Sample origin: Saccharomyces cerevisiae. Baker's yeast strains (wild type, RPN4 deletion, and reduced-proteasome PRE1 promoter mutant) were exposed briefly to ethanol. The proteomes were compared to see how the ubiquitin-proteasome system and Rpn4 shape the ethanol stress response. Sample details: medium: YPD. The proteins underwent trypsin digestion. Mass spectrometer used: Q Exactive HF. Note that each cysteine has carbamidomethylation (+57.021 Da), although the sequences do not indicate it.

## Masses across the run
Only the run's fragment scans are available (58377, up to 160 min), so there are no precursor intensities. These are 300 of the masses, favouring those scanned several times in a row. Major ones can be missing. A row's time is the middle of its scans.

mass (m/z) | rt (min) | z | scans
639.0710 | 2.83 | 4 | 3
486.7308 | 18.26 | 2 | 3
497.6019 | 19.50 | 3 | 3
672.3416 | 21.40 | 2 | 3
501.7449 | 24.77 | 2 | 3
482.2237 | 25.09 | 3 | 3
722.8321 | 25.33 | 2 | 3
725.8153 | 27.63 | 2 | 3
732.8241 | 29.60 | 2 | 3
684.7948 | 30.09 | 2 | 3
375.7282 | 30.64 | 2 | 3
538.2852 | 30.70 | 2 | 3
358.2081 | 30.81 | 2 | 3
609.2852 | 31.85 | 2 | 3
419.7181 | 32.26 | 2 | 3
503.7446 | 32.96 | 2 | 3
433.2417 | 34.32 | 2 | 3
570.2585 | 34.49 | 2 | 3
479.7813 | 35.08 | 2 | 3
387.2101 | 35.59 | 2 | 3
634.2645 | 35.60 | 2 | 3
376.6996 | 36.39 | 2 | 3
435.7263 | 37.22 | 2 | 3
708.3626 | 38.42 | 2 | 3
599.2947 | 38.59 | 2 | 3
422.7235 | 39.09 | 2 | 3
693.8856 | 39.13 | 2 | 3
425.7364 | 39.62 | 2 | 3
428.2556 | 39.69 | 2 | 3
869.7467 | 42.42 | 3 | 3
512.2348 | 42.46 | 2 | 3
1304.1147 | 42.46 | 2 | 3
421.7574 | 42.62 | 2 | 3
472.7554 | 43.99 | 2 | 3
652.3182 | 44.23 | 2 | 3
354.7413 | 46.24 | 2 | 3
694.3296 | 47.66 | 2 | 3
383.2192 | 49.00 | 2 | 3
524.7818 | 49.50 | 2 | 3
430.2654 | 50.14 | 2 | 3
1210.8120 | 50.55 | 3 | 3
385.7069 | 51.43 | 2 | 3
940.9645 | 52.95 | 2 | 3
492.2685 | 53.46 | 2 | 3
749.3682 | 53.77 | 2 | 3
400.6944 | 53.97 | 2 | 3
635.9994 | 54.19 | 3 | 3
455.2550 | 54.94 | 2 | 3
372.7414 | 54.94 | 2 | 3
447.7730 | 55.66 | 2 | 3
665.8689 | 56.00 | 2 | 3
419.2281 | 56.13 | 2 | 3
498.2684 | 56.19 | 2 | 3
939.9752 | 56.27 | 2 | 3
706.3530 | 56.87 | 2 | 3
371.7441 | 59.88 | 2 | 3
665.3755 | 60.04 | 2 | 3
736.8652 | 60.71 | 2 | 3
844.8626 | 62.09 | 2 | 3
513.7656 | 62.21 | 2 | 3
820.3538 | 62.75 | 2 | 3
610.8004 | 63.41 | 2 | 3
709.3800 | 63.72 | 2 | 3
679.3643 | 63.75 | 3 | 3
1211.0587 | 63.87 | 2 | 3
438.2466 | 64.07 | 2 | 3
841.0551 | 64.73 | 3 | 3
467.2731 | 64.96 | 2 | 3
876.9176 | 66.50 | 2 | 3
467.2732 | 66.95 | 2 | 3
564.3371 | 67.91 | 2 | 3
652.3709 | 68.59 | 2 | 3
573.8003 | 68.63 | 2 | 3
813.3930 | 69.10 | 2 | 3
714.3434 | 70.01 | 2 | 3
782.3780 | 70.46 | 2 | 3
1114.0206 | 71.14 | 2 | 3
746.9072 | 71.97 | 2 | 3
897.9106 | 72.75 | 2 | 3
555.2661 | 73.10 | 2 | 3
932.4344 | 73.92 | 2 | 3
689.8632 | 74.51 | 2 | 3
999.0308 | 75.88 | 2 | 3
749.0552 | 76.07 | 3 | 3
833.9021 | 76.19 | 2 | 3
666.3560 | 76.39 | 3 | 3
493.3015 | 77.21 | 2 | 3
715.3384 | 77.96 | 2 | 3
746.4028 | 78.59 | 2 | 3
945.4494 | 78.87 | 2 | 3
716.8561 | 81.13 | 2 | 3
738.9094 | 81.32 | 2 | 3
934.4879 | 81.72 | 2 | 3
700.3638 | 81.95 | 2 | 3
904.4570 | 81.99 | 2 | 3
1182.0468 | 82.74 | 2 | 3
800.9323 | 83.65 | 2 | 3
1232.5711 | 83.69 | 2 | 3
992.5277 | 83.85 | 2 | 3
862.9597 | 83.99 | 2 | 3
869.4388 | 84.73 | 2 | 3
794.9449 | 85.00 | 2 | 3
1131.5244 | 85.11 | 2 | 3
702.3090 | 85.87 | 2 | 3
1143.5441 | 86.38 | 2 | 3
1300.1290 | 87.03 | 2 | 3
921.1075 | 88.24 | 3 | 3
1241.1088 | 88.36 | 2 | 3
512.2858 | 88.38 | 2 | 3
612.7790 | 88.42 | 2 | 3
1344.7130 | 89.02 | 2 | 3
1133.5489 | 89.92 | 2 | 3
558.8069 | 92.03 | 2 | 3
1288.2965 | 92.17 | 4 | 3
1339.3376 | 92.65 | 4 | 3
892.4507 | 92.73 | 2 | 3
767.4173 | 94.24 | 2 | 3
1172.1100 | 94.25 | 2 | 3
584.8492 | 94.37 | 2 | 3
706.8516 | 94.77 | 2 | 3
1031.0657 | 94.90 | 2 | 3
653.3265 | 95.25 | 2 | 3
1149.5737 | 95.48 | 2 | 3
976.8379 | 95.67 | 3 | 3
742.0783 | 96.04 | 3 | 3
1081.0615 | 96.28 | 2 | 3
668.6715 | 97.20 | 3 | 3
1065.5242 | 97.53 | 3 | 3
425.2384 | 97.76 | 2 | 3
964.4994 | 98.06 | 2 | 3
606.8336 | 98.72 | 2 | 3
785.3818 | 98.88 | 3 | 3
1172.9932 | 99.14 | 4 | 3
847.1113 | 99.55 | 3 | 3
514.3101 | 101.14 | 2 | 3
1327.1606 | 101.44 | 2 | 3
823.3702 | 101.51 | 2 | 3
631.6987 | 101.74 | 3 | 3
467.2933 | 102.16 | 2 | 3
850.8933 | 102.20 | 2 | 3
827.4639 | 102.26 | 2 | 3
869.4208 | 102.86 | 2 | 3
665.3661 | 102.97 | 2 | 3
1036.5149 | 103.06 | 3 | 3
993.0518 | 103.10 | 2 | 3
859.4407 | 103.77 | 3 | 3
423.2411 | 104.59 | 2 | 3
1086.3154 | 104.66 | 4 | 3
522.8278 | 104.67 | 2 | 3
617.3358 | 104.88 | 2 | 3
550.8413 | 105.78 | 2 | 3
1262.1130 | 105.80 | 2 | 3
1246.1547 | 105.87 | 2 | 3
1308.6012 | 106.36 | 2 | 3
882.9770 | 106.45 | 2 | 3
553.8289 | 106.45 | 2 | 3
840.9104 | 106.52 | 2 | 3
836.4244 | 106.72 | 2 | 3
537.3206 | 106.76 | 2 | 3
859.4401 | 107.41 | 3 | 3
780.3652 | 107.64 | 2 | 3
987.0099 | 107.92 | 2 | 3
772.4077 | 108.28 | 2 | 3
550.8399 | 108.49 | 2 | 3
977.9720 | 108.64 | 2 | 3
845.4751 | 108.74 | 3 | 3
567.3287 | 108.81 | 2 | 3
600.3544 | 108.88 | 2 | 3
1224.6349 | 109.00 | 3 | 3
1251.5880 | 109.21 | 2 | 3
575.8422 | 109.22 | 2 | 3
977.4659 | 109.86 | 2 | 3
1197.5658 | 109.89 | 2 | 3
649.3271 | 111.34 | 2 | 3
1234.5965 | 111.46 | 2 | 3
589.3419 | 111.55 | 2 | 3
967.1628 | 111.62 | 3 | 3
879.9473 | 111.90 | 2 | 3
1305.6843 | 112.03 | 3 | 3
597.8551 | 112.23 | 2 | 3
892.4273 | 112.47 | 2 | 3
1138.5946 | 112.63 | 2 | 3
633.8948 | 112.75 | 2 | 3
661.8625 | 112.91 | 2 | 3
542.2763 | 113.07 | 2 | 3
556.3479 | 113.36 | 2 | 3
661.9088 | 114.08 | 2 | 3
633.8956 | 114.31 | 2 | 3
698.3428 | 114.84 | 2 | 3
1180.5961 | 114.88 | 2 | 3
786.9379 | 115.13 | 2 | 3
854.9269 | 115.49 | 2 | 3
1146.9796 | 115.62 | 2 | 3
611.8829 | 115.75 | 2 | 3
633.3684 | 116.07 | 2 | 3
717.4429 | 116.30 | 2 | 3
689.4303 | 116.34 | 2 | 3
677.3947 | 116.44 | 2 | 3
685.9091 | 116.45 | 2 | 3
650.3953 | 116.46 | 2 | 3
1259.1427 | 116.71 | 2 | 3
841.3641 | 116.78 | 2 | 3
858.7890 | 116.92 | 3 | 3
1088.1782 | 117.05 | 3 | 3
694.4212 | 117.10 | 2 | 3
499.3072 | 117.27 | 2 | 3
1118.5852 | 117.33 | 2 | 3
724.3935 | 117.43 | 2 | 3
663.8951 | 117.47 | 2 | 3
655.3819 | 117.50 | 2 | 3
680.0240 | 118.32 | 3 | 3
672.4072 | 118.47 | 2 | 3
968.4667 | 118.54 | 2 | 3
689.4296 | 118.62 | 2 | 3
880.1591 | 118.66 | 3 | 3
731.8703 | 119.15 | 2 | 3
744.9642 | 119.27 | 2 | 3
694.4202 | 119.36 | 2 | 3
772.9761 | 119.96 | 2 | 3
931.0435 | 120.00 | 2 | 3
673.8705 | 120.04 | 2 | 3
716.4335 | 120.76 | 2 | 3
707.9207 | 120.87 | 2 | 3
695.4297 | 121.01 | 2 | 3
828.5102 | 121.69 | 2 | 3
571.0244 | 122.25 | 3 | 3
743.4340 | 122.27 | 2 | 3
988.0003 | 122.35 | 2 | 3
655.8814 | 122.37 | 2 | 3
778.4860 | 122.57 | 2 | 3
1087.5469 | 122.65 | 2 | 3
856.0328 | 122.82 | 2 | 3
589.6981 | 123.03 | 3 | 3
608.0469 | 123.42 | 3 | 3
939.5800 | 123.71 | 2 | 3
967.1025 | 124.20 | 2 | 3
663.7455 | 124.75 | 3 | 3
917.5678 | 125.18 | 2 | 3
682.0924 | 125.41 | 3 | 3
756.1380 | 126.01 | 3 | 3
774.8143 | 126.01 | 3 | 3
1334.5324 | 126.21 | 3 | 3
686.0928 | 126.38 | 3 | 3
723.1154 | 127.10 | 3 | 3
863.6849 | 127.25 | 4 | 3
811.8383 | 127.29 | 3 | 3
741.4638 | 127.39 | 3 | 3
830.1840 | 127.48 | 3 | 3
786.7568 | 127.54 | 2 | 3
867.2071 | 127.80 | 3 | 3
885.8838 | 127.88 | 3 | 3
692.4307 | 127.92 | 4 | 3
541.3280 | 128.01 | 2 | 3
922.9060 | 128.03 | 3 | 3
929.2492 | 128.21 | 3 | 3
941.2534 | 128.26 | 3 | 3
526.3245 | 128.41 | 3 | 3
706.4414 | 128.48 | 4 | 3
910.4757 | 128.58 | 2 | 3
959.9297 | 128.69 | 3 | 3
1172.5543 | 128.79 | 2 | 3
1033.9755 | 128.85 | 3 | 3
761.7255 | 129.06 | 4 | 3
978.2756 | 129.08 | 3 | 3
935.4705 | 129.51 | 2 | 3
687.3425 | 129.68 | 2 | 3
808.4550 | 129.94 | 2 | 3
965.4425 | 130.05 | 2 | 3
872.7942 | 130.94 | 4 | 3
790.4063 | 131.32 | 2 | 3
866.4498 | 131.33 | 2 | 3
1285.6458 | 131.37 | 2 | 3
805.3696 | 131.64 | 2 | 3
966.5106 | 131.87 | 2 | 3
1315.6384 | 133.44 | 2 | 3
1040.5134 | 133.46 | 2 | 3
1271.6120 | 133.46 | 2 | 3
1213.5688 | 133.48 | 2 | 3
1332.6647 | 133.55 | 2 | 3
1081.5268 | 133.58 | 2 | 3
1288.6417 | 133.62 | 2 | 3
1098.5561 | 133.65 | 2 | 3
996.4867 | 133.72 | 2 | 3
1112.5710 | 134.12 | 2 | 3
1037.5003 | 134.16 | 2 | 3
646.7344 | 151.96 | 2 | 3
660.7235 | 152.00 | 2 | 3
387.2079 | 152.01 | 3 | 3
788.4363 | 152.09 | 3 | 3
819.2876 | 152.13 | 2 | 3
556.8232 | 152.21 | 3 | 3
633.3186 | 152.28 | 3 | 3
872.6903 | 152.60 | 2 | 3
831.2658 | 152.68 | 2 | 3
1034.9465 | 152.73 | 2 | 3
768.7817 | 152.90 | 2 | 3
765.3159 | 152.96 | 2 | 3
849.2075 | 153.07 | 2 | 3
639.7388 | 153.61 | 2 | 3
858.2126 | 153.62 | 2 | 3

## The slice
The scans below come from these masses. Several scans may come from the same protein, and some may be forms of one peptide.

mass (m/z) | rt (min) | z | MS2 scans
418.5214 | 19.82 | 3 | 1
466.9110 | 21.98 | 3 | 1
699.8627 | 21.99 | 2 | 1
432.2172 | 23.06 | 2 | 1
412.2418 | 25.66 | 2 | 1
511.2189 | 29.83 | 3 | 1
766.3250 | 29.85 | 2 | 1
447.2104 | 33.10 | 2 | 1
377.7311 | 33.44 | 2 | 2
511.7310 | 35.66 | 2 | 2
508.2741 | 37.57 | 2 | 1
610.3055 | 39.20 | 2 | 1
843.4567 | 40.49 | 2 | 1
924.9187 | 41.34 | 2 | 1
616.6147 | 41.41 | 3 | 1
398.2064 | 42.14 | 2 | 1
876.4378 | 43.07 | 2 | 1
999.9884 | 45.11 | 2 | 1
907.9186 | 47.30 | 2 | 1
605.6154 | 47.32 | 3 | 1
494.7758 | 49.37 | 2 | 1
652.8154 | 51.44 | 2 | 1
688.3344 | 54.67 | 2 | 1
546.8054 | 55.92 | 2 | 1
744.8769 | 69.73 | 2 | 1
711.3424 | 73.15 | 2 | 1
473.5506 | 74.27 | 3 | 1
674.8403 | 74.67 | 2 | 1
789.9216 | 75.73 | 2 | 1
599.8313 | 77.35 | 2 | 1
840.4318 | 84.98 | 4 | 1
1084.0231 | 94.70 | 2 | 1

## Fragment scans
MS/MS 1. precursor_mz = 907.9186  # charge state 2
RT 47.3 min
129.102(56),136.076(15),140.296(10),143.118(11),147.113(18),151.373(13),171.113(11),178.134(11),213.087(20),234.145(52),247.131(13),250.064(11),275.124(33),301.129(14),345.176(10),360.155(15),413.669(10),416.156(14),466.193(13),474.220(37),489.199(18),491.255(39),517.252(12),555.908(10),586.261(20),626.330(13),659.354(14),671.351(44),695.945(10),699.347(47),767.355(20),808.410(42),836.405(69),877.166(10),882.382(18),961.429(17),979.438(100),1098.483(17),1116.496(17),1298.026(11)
Top hit: IGLDYHHPDFEQESK 99%
Protein: Heat shock protein homolog SSE1 (SSE1, P32589)
Fragment matches: 147.113 y1 | 234.145 y2 | 767.355 y6 | 882.382 y7 | 979.438 y8 | 1116.496 y9 | 171.113 b2 | 699.347 b6 | 836.405 b7 | 129.102 y1-H2O | 345.176 y3-H2O | 474.220 y4-NH3 | 961.429 y8-H2O | 1098.483 y9-H2O | 143.118 a2 | 671.351 a6 | 808.410 a7 | 213.087 PD internal | 247.131 HH-CO internal | 275.124 HH internal | 301.129 YH internal | 360.155 PDF internal | 416.156 DYH internal | 489.199 PDFE internal | 136.076 imm. Y

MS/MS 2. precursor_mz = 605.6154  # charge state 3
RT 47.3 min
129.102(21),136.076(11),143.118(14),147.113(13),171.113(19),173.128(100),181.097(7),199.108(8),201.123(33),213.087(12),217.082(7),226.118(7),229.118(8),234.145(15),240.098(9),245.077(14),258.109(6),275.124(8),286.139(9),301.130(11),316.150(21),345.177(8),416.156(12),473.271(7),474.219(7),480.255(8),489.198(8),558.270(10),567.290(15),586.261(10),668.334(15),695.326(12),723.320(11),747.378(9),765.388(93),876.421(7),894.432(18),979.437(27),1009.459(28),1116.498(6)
The same neutral mass as scan 1, at another charge and at about the same time. The peaks in common include that scan's b2, y1, y2, y8 and y9.
Top hit: IGLDYHHPDFEQESK 90%
Protein: Heat shock protein homolog SSE1 (SSE1, P32589)
Fragment matches: 147.113 y1 | 234.145 y2 | 979.437 y8 | 1116.498 y9 | 171.113 b2 | 129.102 y1-H2O | 345.177 y3-H2O | 474.219 y4-NH3 | 143.118 a2 | 136.076 imm. Y

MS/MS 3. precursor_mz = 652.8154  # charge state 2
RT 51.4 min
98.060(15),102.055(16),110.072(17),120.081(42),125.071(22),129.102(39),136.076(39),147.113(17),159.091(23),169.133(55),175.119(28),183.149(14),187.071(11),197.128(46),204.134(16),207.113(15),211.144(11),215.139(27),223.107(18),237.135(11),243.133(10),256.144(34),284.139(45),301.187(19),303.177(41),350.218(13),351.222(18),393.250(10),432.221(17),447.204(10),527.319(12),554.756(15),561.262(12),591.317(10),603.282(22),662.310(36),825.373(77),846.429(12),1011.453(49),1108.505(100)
Top hit: VPPWYTEEQR 99%
Protein: Heat shock protein homolog SSE1 (SSE1, P32589)
Fragment matches: 175.119 y1 | 303.177 y2 | 432.221 y3 | 561.262 y4 | 662.310 y5 | 825.373 y6 | 1011.453 y7 | 1108.505 y8 | 554.756 y8^2+ | 603.282 y9^2+ | 197.128 b2 | 169.133 a2 | 256.144 PW-CO internal | 284.139 PW internal | 447.204 PWY internal | 102.055 imm. E | 136.076 imm. Y | 159.091 imm. W

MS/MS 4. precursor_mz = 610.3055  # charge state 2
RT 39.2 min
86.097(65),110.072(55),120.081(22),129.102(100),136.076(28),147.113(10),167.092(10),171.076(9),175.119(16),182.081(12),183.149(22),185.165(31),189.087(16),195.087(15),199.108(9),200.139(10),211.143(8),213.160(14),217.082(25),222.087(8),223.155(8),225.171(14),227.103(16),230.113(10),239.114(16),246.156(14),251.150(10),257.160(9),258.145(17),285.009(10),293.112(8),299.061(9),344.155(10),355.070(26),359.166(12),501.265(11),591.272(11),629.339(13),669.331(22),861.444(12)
Top hit: THGFYIPEQK 50%
Protein: Cytoplasmic 60S subunit biogenesis factor REI1 (REI1, P38344), if the peptide is right
Fragment matches: 147.113 y1 | 501.265 y4 | 239.114 b2 | 129.102 y1-H2O | 257.160 y2-H2O | 258.145 y2-NH3 | 86.097 imm. L/I | 110.072 imm. H | 120.081 imm. F | 136.076 imm. Y

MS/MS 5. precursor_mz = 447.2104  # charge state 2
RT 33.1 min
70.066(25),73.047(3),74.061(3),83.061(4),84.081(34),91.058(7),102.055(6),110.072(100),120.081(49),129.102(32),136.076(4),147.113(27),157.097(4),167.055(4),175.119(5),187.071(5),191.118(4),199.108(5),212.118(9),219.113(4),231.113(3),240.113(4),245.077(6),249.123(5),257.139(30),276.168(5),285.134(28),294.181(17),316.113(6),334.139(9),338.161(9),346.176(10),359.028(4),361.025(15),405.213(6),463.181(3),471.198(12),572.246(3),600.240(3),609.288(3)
Top hit: HFADEFK 90%
Protein: Heat shock protein homolog SSE1 (SSE1, P32589)
Fragment matches: 147.113 y1 | 294.181 y2 | 609.288 y5 | 285.134 b2 | 471.198 b4 | 600.240 b5 | 129.102 y1-H2O | 276.168 y2-H2O | 405.213 y3-H2O | 338.161 b3-H2O | 257.139 a2 | 572.246 a5 | 187.071 AD internal | 191.118 FA-CO internal | 219.113 FA internal | 245.077 DE internal | 316.113 ADE internal | 334.139 FAD internal | 463.181 FADE internal | 84.081 imm. K-NH3 | 102.055 imm. E | 110.072 imm. H | 120.081 imm. F

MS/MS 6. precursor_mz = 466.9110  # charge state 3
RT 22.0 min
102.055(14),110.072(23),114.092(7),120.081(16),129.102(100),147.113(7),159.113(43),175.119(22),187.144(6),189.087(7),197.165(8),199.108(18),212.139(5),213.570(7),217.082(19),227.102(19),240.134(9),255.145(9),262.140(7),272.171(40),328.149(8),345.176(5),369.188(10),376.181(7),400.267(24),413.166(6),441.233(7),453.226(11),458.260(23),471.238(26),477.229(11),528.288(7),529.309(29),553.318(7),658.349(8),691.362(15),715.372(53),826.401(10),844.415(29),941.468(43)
Top hit: KTDLPEGEEKPR 99%
Protein: Heat shock protein homolog SSE1 (SSE1, P32589)
Fragment matches: 175.119 y1 | 272.171 y2 | 400.267 y3 | 529.309 y4 | 658.349 y5 | 715.372 y6 | 844.415 y7 | 941.468 y8 | 471.238 y8^2+ | 345.176 b3 | 458.260 b4 | 255.145 y2-NH3 | 826.401 y7-H2O | 212.139 b2-H2O | 328.149 b3-NH3 | 441.233 b4-NH3 | 189.087 TD-CO internal | 199.108 PE-CO internal | 217.082 TD internal | 227.102 PE internal | 413.166 PEGE internal | 102.055 imm. E

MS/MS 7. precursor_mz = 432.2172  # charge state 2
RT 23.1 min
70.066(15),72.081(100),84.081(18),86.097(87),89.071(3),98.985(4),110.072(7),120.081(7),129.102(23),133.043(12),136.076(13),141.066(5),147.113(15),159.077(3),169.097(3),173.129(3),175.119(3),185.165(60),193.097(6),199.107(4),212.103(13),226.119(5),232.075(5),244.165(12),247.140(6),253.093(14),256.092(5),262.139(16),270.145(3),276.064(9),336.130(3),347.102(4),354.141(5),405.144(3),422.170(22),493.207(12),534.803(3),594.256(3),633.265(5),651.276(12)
Top hit: VLGTACDK 99%
Protein: Heat shock protein homolog SSE1 (SSE1, P32589)
Fragment matches: 147.113 y1 | 262.139 y2 | 422.170 y3 | 493.207 y4 | 594.256 y5 | 651.276 y6 | 129.102 y1-H2O | 405.144 y3-NH3 | 633.265 y6-H2O | 185.165 a2 | 141.066 GT-H2O internal | 159.077 GT internal | 232.075 AC internal | 276.064 CD internal | 347.102 ACD internal | 72.081 imm. V | 84.081 imm. K-NH3 | 86.097 imm. L/I | 133.043 imm. C(cam)

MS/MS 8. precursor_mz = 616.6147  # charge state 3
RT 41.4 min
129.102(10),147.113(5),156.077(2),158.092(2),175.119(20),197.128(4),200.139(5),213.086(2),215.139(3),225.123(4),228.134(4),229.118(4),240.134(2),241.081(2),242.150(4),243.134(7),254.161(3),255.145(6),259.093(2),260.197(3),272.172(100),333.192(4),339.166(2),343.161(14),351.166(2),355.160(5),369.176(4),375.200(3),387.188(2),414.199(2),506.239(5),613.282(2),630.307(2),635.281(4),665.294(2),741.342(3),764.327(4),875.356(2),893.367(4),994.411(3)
Top hit: KEEPEQLTEEEMAER 99%
Protein: Cytoplasmic 60S subunit biogenesis factor REI1 (REI1, P38344)
Fragment matches: 175.119 y1 | 375.200 y3 | 506.239 y4 | 635.281 y5 | 764.327 y6 | 893.367 y7 | 994.411 y8 | 387.188 b3 | 613.282 b5 | 741.342 b6 | 158.092 y1-NH3 | 875.356 y7-H2O | 240.134 b2-H2O | 369.176 b3-H2O | 355.160 PEQ internal

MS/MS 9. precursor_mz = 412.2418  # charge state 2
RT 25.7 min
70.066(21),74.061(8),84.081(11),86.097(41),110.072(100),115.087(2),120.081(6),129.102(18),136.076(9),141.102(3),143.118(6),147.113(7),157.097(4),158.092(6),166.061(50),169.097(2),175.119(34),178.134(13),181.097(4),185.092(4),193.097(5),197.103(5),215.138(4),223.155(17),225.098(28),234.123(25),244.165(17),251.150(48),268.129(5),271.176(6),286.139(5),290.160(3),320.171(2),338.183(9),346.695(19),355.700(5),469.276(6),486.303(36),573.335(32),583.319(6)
Top hit: IHSPTLR 95%
Protein: Heat shock protein homolog SSE1 (SSE1, P32589) (or a close relative)
Fragment matches: 175.119 y1 | 486.303 y4 | 573.335 y5 | 355.700 y6^2+ | 251.150 b2 | 338.183 b3 | 158.092 y1-NH3 | 271.176 y2-NH3 | 469.276 y4-NH3 | 346.695 y6-H2O^2+ | 320.171 b3-H2O | 223.155 a2 | 157.097 SP-CO internal | 185.092 SP internal | 197.103 HS-CO internal | 215.138 TL internal | 225.098 HS internal | 268.129 SPT-H2O internal | 286.139 SPT internal | 70.066 imm. P | 74.061 imm. T | 86.097 imm. L/I | 110.072 imm. H

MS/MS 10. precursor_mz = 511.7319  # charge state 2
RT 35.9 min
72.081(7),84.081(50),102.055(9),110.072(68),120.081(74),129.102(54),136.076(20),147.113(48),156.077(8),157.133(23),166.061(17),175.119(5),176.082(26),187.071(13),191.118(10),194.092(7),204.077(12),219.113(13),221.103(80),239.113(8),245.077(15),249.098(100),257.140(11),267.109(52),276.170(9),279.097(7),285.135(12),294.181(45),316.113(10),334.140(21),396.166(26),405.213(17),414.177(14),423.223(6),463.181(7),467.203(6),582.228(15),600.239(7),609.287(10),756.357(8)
Compared with scan 5, this peptide measures about 129.04 Da heavier. Recurring here: scan 5's y1, y2 and y5. Moved by the same mass: scan 5's b2 to 414.177 (b3 here), b4 to 600.239 (b5 here).
Top hit: EHFADEFK 99%
Protein: Heat shock protein homolog SSE1 (SSE1, P32589)
Fragment matches: 147.113 y1 | 294.181 y2 | 423.223 y3 | 609.287 y5 | 756.357 y6 | 267.109 b2 | 414.177 b3 | 600.239 b5 | 129.102 y1-H2O | 276.170 y2-H2O | 405.213 y3-H2O | 249.098 b2-H2O | 396.166 b3-H2O | 467.203 b4-H2O | 582.228 b5-H2O | 102.055 a1 | 239.113 a2 | 187.071 AD internal | 191.118 FA-CO internal | 219.113 FA internal | 245.077 DE internal | 257.140 HF-CO internal | 285.135 HF internal | 316.113 ADE internal | 334.140 FAD internal | 463.181 FADE internal | 84.081 imm. K-NH3 | 110.072 imm. H | 120.081 imm. F

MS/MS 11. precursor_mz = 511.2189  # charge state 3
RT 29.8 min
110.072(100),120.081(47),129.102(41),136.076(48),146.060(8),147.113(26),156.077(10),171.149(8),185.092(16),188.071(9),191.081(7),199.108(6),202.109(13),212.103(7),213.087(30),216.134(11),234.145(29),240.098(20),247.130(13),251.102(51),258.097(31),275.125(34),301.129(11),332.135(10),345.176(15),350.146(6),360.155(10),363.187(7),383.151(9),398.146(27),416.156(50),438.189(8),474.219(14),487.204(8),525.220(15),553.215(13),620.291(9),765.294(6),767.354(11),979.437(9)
Compared with scan 1, this peptide measures about 283.19 Da lighter. The peaks in common include that scan's y1, y2, y6 and y8. Shifted by that mass: scan 1's b6 to 416.156 (b3 here), b7 to 553.215 (b4 here).
Top hit: DYHHPDFEQESK 99%
Protein: Heat shock protein homolog SSE1 (SSE1, P32589)
Fragment matches: 147.113 y1 | 234.145 y2 | 363.187 y3 | 620.291 y5 | 767.354 y6 | 979.437 y8 | 416.156 b3 | 553.215 b4 | 765.294 b6 | 383.151 b6^2+ | 129.102 y1-H2O | 216.134 y2-H2O | 345.176 y3-H2O | 474.219 y4-NH3 | 398.146 b3-H2O | 251.102 a2 | 525.220 a4 | 185.092 PD-CO internal | 213.087 PD internal | 247.130 HH-CO internal | 275.125 HH internal | 301.129 YH internal | 350.146 HPD internal | 360.155 PDF internal | 438.189 YHH internal | 487.204 HHPD internal | 110.072 imm. H | 120.081 imm. F | 136.076 imm. Y

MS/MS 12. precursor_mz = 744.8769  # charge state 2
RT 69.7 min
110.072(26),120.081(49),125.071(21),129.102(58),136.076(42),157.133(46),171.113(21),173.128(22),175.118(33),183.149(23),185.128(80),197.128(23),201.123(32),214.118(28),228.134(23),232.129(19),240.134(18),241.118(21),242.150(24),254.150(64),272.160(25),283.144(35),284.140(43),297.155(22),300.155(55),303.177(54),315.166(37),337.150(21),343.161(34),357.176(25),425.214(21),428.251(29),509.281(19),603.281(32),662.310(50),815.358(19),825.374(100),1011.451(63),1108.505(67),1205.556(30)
Compared with scan 3, this peptide measures about 184.12 Da heavier. The peaks in common include that scan's y1, y2, y5, y6, y7, y8 and y9^2+.
Top hit: IAVPPWYTEEQR 99%
Protein: Heat shock protein homolog SSE1 (SSE1, P32589)
Fragment matches: 175.118 y1 | 303.177 y2 | 662.310 y5 | 825.374 y6 | 1011.451 y7 | 1108.505 y8 | 1205.556 y9 | 603.281 y9^2+ | 185.128 b2 | 157.133 a2 | 171.113 AV internal | 197.128 VP internal | 284.140 PW internal | 136.076 imm. Y

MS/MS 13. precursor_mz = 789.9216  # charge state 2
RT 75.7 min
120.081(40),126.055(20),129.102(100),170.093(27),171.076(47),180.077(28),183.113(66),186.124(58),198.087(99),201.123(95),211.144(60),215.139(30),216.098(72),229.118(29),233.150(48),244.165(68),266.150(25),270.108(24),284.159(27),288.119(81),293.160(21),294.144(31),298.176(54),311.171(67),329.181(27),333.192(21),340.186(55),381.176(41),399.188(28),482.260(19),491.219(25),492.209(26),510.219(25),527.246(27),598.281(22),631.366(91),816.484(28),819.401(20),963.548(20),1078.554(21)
Top hit: QSISEAFGKPLSTTL 90%
Protein: Heat shock protein homolog SSE1 (SSE1, P32589)
Fragment matches: 233.150 y2 | 631.366 y6 | 816.484 y8 | 963.548 y9 | 216.098 b2 | 329.181 b3 | 215.139 y2-H2O | 198.087 b2-H2O | 311.171 b3-H2O | 399.188 b4-NH3 | 527.246 b5-H2O | 598.281 b6-H2O | 270.108 SEA-H2O internal | 288.119 SEA internal | 298.176 PLS internal | 333.192 FGK internal | 120.081 imm. F

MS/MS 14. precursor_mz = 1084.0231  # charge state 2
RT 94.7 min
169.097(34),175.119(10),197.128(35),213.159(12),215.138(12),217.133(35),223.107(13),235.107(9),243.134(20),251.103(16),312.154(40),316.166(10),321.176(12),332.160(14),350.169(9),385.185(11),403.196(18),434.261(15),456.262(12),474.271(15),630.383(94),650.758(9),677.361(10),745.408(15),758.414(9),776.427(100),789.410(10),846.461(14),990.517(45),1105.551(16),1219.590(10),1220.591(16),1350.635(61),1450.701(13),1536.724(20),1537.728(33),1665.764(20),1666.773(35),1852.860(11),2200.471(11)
Top hit: APFSVESVMNDVDVSSQLSR 99%
Protein: Heat shock protein homolog SSE1 (SSE1, P32589)
Fragment matches: 175.119 y1 | 677.361 y6 | 776.427 y7 | 990.517 y9 | 1105.551 y10 | 1219.590 y11 | 1350.635 y12 | 1536.724 y14 | 1665.764 y15 | 169.097 b2 | 316.166 b3 | 403.196 b4 | 758.414 y7-H2O | 385.185 b4-H2O | 235.107 FS internal | 332.160 PFS internal | 1537.728 y14 isotope | 1666.773 y15 isotope

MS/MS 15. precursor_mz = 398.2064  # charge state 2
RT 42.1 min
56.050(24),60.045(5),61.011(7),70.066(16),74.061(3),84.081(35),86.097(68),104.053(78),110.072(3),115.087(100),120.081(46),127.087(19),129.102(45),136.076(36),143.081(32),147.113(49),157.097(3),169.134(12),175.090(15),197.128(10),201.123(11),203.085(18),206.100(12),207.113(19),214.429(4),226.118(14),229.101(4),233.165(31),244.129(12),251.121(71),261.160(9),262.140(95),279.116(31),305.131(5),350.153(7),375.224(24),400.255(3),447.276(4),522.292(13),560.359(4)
Top hit: AAMFIDK 98%
Protein: Heat shock protein homolog SSE1 (SSE1, P32589)
Fragment matches: 147.113 y1 | 262.140 y2 | 375.224 y3 | 522.292 y4 | 143.081 b2 | 129.102 y1-H2O | 244.129 y2-H2O | 115.087 a2 | 175.090 AM-CO internal | 203.085 AM internal | 233.165 FI-CO internal | 251.121 MF-CO internal | 261.160 FI internal | 279.116 MF internal | 350.153 AMF internal | 84.081 imm. K-NH3 | 86.097 imm. L/I | 104.053 imm. M | 120.081 imm. F

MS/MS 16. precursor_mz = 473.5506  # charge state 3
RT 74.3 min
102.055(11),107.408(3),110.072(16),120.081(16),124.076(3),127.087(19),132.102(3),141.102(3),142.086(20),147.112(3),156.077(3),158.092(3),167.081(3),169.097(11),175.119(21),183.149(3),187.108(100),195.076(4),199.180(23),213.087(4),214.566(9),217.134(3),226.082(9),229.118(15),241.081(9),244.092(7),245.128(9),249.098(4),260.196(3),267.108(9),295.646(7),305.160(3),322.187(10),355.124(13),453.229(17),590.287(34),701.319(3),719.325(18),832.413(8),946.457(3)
Top hit: DVEENLEHMFR 99%
Protein: Cytoplasmic 60S subunit biogenesis factor REI1 (REI1, P38344)
Fragment matches: 175.119 y1 | 322.187 y2 | 453.229 y3 | 590.287 y4 | 295.646 y4^2+ | 719.325 y5 | 832.413 y6 | 946.457 y7 | 158.092 y1-NH3 | 305.160 y2-NH3 | 701.319 y5-H2O | 187.108 a2 | 226.082 EN-H2O internal | 229.118 VE internal | 244.092 EN internal | 249.098 EH-H2O internal | 267.108 EH internal | 102.055 imm. E | 110.072 imm. H | 120.081 imm. F

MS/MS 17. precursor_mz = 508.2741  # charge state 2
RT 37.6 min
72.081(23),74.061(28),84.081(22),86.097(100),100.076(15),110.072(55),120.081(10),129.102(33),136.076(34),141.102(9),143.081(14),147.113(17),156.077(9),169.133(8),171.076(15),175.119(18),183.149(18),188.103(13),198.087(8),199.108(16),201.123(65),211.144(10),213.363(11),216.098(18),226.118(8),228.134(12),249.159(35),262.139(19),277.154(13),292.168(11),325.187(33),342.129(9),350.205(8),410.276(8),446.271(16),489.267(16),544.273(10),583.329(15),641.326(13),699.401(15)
Top hit: NTTPINIDK 99%
Protein: 3-hydroxyanthranilate 3,4-dioxygenase (BNA1, P47096)
Fragment matches: 147.113 y1 | 262.139 y2 | 489.267 y4 | 699.401 y6 | 350.205 y6^2+ | 216.098 b2 | 641.326 b6 | 129.102 y1-H2O | 198.087 b2-H2O | 188.103 a2 | 325.187 PIN internal | 74.061 imm. T | 84.081 imm. K-NH3 | 86.097 imm. L/I

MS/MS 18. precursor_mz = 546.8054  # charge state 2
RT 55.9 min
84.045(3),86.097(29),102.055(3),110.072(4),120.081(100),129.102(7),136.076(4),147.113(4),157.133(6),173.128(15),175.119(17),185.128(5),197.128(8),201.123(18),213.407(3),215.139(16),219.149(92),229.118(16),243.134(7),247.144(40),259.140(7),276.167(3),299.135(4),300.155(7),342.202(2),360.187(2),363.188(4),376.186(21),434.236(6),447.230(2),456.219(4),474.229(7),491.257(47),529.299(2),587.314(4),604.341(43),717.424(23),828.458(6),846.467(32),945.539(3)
Top hit: FVEIIGGTTR 99%
Protein: Heat shock protein homolog SSE1 (SSE1, P32589) (or a close relative)
Fragment matches: 175.119 y1 | 276.167 y2 | 434.236 y4 | 491.257 y5 | 604.341 y6 | 717.424 y7 | 846.467 y8 | 945.539 y9 | 247.144 b2 | 376.186 b3 | 259.140 y2-NH3 | 360.187 y3-NH3 | 474.229 y5-NH3 | 587.314 y6-NH3 | 828.458 y8-H2O | 219.149 a2 | 201.123 VE-CO internal | 215.139 EI-CO internal | 229.118 VE internal | 243.134 EI internal | 342.202 VEI internal | 84.045 imm. E-H2O | 86.097 imm. L/I | 102.055 imm. E | 120.081 imm. F

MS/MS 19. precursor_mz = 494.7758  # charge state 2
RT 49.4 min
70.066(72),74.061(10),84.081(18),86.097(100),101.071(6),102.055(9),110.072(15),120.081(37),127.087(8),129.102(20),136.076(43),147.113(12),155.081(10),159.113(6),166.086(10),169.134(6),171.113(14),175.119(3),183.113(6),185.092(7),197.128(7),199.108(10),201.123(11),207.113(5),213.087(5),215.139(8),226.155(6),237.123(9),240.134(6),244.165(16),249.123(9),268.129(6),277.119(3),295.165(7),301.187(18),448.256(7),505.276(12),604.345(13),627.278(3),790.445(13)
Top hit: TPSVVGFGPK 99%
Protein: Heat shock protein homolog SSE1 (SSE1, P32589)
Fragment matches: 147.113 y1 | 244.165 y2 | 301.187 y3 | 448.256 y4 | 505.276 y5 | 604.345 y6 | 790.445 y8 | 199.108 b2 | 129.102 y1-H2O | 226.155 y2-H2O | 268.129 b3-H2O | 74.061 a1 | 171.113 a2 | 127.087 GP-CO internal | 155.081 GP internal | 185.092 PS internal | 70.066 imm. P | 84.081 imm. K-NH3 | 120.081 imm. F

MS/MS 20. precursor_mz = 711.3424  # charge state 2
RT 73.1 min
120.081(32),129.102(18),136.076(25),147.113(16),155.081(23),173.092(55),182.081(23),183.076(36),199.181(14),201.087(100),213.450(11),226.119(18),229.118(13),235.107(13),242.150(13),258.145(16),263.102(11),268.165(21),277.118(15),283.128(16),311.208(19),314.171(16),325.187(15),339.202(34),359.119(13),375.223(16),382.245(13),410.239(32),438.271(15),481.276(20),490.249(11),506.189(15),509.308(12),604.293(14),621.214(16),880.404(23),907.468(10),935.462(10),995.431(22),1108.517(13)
Top hit: EAILDFENDVEK 99%
Protein: 3-hydroxyanthranilate 3,4-dioxygenase (BNA1, P47096)
Fragment matches: 147.113 y1 | 375.223 y3 | 490.249 y4 | 604.293 y5 | 880.404 y7 | 995.431 y8 | 1108.517 y9 | 201.087 b2 | 314.171 b3 | 129.102 y1-H2O | 258.145 y2-H2O | 183.076 b2-H2O | 173.092 a2 | 229.118 LD internal | 235.107 DF-CO internal | 263.102 DF internal | 277.118 FE internal | 359.119 END internal | 506.189 DFEN internal | 120.081 imm. F

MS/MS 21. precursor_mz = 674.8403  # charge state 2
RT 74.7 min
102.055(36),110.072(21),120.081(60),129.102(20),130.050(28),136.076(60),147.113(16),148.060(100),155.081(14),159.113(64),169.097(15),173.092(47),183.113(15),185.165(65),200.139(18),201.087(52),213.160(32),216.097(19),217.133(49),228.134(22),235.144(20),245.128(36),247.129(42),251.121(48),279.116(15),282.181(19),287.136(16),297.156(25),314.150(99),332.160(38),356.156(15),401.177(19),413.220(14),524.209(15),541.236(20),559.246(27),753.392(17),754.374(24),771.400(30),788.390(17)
Top hit: VLSANTNAPFSVE 90%
Protein: Heat shock protein homolog SSE1 (SSE1, P32589)
Fragment matches: 148.060 y1 | 247.129 y2 | 213.160 b2 | 771.400 b8 | 130.050 y1-H2O | 282.181 b3-H2O | 753.392 b8-H2O | 754.374 b8-NH3 | 185.165 a2 | 287.136 ANT internal | 314.150 PFS-H2O internal | 332.160 PFS internal | 401.177 ANTN internal | 102.055 imm. E | 120.081 imm. F

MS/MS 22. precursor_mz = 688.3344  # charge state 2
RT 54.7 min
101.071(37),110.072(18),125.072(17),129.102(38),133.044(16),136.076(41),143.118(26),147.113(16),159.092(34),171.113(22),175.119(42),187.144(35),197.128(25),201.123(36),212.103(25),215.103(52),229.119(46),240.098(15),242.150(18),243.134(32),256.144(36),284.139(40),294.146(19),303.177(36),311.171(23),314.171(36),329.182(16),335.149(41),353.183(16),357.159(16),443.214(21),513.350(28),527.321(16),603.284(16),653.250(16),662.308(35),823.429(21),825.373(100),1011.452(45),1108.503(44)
Relative to scan 3, the neutral mass is about 71.04 Da heavier. Recurring here: scan 3's y1, y2, y5, y6, y7, y8 and y9^2+.
Top hit: AVPPWYTEEQR 99%
Protein: Heat shock protein homolog SSE1 (SSE1, P32589)
Fragment matches: 175.119 y1 | 303.177 y2 | 662.308 y5 | 825.373 y6 | 1011.452 y7 | 1108.503 y8 | 603.284 y9^2+ | 171.113 b2 | 143.118 a2 | 101.071 imm. Q | 136.076 imm. Y | 159.092 imm. W

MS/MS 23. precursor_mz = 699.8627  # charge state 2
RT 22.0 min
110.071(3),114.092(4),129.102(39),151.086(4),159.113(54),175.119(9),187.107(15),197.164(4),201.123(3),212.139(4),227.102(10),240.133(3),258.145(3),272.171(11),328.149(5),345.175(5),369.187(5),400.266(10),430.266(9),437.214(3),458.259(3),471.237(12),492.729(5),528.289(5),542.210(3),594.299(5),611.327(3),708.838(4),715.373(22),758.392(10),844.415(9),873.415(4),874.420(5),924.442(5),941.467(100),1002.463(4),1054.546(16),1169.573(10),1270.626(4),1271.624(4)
The same neutral mass as scan 6, in a different charge state and at about the same time. Recurring here: that scan's b4, y1, y2, y3, y6, y7, y8 and y8^2+.
Top hit: KTDLPEGEEKPR 99%
Protein: Heat shock protein homolog SSE1 (SSE1, P32589)
Fragment matches: 175.119 y1 | 272.171 y2 | 400.266 y3 | 715.373 y6 | 844.415 y7 | 941.467 y8 | 471.237 y8^2+ | 1054.546 y9 | 1169.573 y10 | 1270.626 y11 | 345.175 b3 | 458.259 b4 | 924.442 y8-NH3 | 212.139 b2-H2O | 328.149 b3-NH3 | 430.266 a4 | 227.102 PE internal | 240.133 EK-H2O internal | 258.145 EK internal | 542.210 PEGEE internal | 1271.624 y11 isotope

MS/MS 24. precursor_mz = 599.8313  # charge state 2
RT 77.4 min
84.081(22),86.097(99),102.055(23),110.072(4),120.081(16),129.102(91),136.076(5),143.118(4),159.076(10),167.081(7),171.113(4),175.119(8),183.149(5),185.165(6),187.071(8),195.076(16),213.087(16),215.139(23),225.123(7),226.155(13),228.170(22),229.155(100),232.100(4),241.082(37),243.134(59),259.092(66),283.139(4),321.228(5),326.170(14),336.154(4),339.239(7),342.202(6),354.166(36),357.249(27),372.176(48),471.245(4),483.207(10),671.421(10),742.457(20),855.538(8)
Top hit: EELEELVKPL 60%
Protein: Heat shock protein homolog SSE1 (SSE1, P32589), if the peptide is right
Fragment matches: 229.155 y2 | 357.249 y3 | 259.092 b2 | 372.176 b3 | 339.239 y3-H2O | 241.082 b2-H2O | 354.166 b3-H2O | 483.207 b4-H2O | 102.055 a1 | 215.139 EL-CO internal | 225.123 EL-H2O internal | 226.155 KP internal | 228.170 VK internal | 243.134 EL internal | 342.202 ELV internal | 471.245 EELV internal | 84.081 imm. K-NH3 | 86.097 imm. L/I

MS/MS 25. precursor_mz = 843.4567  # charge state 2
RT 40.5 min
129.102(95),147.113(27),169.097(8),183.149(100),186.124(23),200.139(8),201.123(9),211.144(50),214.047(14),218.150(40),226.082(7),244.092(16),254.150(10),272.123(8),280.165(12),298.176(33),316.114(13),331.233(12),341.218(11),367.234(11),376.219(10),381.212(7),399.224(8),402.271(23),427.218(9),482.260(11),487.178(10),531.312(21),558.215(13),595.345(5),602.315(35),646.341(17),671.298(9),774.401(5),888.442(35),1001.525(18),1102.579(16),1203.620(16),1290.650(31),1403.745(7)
Top hit: GKPLSTTLNQDEAIAK 99%
Protein: Heat shock protein homolog SSE1 (SSE1, P32589)
Fragment matches: 147.113 y1 | 218.150 y2 | 331.233 y3 | 402.271 y4 | 531.312 y5 | 646.341 y6 | 774.401 y7 | 888.442 y8 | 1001.525 y9 | 1102.579 y10 | 1203.620 y11 | 602.315 y11^2+ | 1290.650 y12 | 1403.745 y13 | 186.124 b2 | 129.102 y1-H2O | 200.139 y2-H2O | 201.123 y2-NH3 | 169.097 b2-NH3 | 183.149 PL-CO internal | 211.144 PL internal | 244.092 QD internal | 280.165 PLS-H2O internal | 298.176 PLS internal | 316.114 DEA internal | 399.224 PLST internal | 487.178 NQDE internal

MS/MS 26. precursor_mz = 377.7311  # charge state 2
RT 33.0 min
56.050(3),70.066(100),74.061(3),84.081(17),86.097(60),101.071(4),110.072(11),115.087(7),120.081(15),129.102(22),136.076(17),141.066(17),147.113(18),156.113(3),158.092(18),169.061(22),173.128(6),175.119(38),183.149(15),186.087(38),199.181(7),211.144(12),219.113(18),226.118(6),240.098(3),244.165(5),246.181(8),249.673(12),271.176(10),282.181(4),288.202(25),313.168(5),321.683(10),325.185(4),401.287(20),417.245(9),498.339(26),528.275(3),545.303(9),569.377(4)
Top hit: ANAPLIR 99%
Protein: Ribosomal RNA-processing protein 12 (RRP12, Q12754)
Fragment matches: 175.119 y1 | 288.202 y2 | 401.287 y3 | 498.339 y4 | 249.673 y4^2+ | 569.377 y5 | 186.087 b2 | 271.176 y2-NH3 | 169.061 b2-NH3 | 240.098 b3-NH3 | 158.092 a2 | 183.149 PL-CO internal | 211.144 PL internal | 282.181 APL internal | 70.066 imm. P | 86.097 imm. L/I

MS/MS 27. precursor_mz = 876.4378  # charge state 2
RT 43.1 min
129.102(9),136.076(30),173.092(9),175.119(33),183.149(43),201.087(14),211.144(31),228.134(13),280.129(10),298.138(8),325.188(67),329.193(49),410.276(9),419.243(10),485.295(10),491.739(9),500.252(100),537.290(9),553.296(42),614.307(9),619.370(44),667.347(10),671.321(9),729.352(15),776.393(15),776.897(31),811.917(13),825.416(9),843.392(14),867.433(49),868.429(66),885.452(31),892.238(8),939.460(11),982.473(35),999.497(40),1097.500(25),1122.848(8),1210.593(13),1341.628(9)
Top hit: EAPLNLDNPSSERPGR 99%
Protein: Ribosomal RNA-processing protein 12 (RRP12, Q12754)
Fragment matches: 175.119 y1 | 329.193 y3 | 485.295 y4 | 885.452 y8 | 999.497 y9 | 500.252 y9^2+ | 614.307 y11^2+ | 671.321 y12^2+ | 776.393 y14^2+ | 811.917 y15^2+ | 201.087 b2 | 298.138 b3 | 868.429 y8-NH3 | 982.473 y9-NH3 | 491.739 y9-NH3^2+ | 1097.500 y10-NH3 | 280.129 b3-H2O | 173.092 a2 | 183.149 PL-CO internal | 211.144 PL internal | 228.134 LN internal | 325.188 PLN internal | 553.296 PLNLD internal

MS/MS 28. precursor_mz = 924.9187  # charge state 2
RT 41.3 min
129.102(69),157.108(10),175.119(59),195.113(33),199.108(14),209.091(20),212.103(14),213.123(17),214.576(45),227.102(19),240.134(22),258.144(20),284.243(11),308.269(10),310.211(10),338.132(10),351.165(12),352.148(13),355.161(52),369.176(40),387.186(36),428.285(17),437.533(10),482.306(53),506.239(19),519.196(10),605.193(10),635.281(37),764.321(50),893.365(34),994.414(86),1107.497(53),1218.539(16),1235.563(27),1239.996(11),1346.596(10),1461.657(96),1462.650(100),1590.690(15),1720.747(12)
Top hit: KEEPEQLTEEEMAER at M+1 99%
Protein: Cytoplasmic 60S subunit biogenesis factor REI1 (REI1, P38344)
Fragment matches: 175.119 y1 | 506.239 y4 | 635.281 y5 | 764.321 y6 | 893.365 y7 | 994.414 y8 | 1107.497 y9 | 1235.563 y10 | 1461.657 y12 | 1590.690 y13 | 258.144 b2 | 387.186 b3 | 157.108 y1-H2O | 1218.539 y10-NH3 | 1346.596 y11-H2O | 240.134 b2-H2O | 369.176 b3-H2O | 199.108 EP-CO internal | 209.091 EP-H2O internal | 227.102 EP internal | 355.161 PEQ internal | 1462.650 y12 isotope

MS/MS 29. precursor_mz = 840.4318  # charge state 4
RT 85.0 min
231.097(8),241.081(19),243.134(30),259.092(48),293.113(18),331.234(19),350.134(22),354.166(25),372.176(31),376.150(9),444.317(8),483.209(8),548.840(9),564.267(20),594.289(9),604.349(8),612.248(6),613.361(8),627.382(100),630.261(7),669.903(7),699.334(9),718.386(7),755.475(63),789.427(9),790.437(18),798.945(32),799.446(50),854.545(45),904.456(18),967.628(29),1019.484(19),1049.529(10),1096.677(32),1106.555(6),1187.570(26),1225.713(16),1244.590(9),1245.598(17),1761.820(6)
Top hit: VESVM[Oxidation]NDVDVSSQLSREELEELVKPLLER 90%
Protein: Heat shock protein homolog SSE1 (SSE1, P32589)
Fragment matches: 627.382 y5 | 755.475 y6 | 854.545 y7 | 967.628 y8 | 1096.677 y9 | 548.840 y9^2+ | 1225.713 y10 | 613.361 y10^2+ | 669.903 y11^2+ | 798.945 y13^2+ | 790.437 y13-NH3^2+ | 231.097 EE-CO internal | 241.081 EE-H2O internal | 243.134 EL internal | 259.092 EE internal | 354.166 EEL-H2O internal | 372.176 EEL internal | 799.446 y13^2+ isotope

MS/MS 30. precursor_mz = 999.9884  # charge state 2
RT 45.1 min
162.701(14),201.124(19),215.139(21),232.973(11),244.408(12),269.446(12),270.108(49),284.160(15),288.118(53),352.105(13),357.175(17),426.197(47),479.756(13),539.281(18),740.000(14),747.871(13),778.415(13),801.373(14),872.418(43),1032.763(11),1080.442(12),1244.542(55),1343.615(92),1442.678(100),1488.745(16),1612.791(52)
Top hit: ADTVGIVVEQDRPGGENDK 90%
Protein: 3-hydroxyanthranilate 3,4-dioxygenase (BNA1, P47096)
Fragment matches: 872.418 y8 | 1244.542 y11 | 1343.615 y12 | 1442.678 y13 | 1612.791 y15 | 288.118 b3 | 747.871 b15^2+ | 270.108 b3-H2O | 426.197 b5-H2O | 539.281 b6-H2O | 201.124 TV internal | 357.175 VEQ internal

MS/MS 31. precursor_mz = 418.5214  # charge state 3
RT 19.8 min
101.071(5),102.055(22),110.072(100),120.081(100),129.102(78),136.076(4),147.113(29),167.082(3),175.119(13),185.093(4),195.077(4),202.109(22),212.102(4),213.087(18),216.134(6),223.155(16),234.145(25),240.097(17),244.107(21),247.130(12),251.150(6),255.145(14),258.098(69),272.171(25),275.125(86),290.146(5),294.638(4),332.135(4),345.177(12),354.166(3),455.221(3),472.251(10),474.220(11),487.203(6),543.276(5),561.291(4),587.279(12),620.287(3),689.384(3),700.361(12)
Compared with scan 11, this peptide measures about 278.09 Da lighter. Shared peaks include scan 11's y1, y2 and y5. Moved by the same mass, divided by the ion's charge: scan 11's b4 to 275.125 (b2 here), b6 to 487.203 (b4 here), b6^2+ to 244.107 (b4^2+ here).
Top hit: HHPDFEQESK 99%
Protein: Heat shock protein homolog SSE1 (SSE1, P32589)
Fragment matches: 147.113 y1 | 234.145 y2 | 620.287 y5 | 275.125 b2 | 487.203 b4 | 244.107 b4^2+ | 129.102 y1-H2O | 216.134 y2-H2O | 345.177 y3-H2O | 474.220 y4-NH3 | 354.166 b3-H2O | 247.130 a2 | 185.093 PD-CO internal | 213.087 PD internal | 101.071 imm. Q | 102.055 imm. E | 110.072 imm. H | 120.081 imm. F

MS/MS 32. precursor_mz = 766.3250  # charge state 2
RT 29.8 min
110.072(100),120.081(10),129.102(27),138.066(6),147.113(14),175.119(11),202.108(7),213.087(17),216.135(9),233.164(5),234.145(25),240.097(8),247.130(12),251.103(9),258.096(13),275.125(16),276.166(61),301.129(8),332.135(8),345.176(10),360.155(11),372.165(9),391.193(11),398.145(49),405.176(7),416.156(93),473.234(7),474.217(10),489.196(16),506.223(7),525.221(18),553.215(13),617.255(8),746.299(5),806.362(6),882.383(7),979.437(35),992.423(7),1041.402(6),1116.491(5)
The same neutral mass as scan 11, in a different charge state and at about the same time. Recurring here: scan 11's b3, b4, y1, y2 and y8.
Top hit: DYHHPDFEQESK 99%
Protein: Heat shock protein homolog SSE1 (SSE1, P32589)
Fragment matches: 147.113 y1 | 234.145 y2 | 882.383 y7 | 979.437 y8 | 1116.491 y9 | 416.156 b3 | 553.215 b4 | 1041.402 b8 | 129.102 y1-H2O | 216.135 y2-H2O | 345.176 y3-H2O | 473.234 y4-H2O | 474.217 y4-NH3 | 398.145 b3-H2O | 251.103 a2 | 525.221 a4 | 213.087 PD internal | 247.130 HH-CO internal | 275.125 HH internal | 301.129 YH internal | 360.155 PDF internal | 405.176 FEQ internal | 489.196 PDFE internal | 617.255 PDFEQ internal | 746.299 PDFEQE internal | 110.072 imm. H | 120.081 imm. F

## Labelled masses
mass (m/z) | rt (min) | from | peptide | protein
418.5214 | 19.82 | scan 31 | HHPDFEQESK | SSE1
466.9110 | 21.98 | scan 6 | KTDLPEGEEKPR | SSE1
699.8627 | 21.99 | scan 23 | KTDLPEGEEKPR | SSE1
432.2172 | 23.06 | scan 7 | VLGTACDK | SSE1
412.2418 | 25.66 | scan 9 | IHSPTLR | SSE1 (or a close relative)
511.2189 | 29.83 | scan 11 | DYHHPDFEQESK | SSE1
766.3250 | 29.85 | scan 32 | DYHHPDFEQESK | SSE1
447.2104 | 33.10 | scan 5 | HFADEFK | SSE1
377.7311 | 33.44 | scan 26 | ANAPLIR | RRP12
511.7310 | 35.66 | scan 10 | EHFADEFK | SSE1
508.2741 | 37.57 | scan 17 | NTTPINIDK | BNA1
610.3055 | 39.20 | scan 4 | THGFYIPEQK (uncertain) | REI1, if the peptide is right
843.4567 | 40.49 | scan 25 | GKPLSTTLNQDEAIAK | SSE1
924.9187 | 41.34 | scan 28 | KEEPEQLTEEEMAER at M+1 | REI1
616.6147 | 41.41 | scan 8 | KEEPEQLTEEEMAER | REI1
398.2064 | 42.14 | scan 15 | AAMFIDK | SSE1
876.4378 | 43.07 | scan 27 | EAPLNLDNPSSERPGR | RRP12
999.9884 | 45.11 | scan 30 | ADTVGIVVEQDRPGGENDK | BNA1
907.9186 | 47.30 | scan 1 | IGLDYHHPDFEQESK | SSE1
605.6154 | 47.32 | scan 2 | IGLDYHHPDFEQESK | SSE1
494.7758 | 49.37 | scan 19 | TPSVVGFGPK | SSE1
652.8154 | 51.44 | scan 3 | VPPWYTEEQR | SSE1
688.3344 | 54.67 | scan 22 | AVPPWYTEEQR | SSE1
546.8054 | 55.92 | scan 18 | FVEIIGGTTR | SSE1 (or a close relative)
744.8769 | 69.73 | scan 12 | IAVPPWYTEEQR | SSE1
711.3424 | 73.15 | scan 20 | EAILDFENDVEK | BNA1
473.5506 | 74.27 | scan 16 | DVEENLEHMFR | REI1
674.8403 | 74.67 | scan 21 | VLSANTNAPFSVE | SSE1
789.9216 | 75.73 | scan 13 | QSISEAFGKPLSTTL | SSE1
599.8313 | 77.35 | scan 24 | EELEELVKPL (uncertain) | SSE1, if the peptide is right
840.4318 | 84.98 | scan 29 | VESVM[Oxidation]NDVDVSSQLSREELEELVKPLLER | SSE1
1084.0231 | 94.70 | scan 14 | APFSVESVMNDVDVSSQLSR | SSE1

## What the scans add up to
- Scans 1, 2, 3, 5, 6, 7, 9, 10, 11, 12, 13, 14, 15, 18, 19, 21, 22, 23, 25, 29, 31 and 32: 19 peptides of Heat shock protein homolog SSE1 (SSE1, P32589). These scans cover residues 36-45, 72-86, 119-125, 143-154, 186-197, 223-230, 243-250, 277-316, 337-346, 352-374 and 382-388 of its 693 residues. 2 of the peptides could also come from a close relative. Scan 24 may belong here too.
- Scans 8, 16 and 28: 2 peptides of Cytoplasmic 60S subunit biogenesis factor REI1 (REI1, P38344). These scans cover residues 133-147 and 175-185 of its 393 residues. Scan 4 may belong here too.
- Scans 17, 20 and 30: 3 peptides of 3-hydroxyanthranilate 3,4-dioxygenase (BNA1, P47096). These scans cover residues 3-11, 103-121 and 149-160 of its 177 residues.
- Scans 26 and 27: 2 peptides of Ribosomal RNA-processing protein 12 (RRP12, Q12754). These scans cover residues 123-129 and 495-510 of its 1228 residues.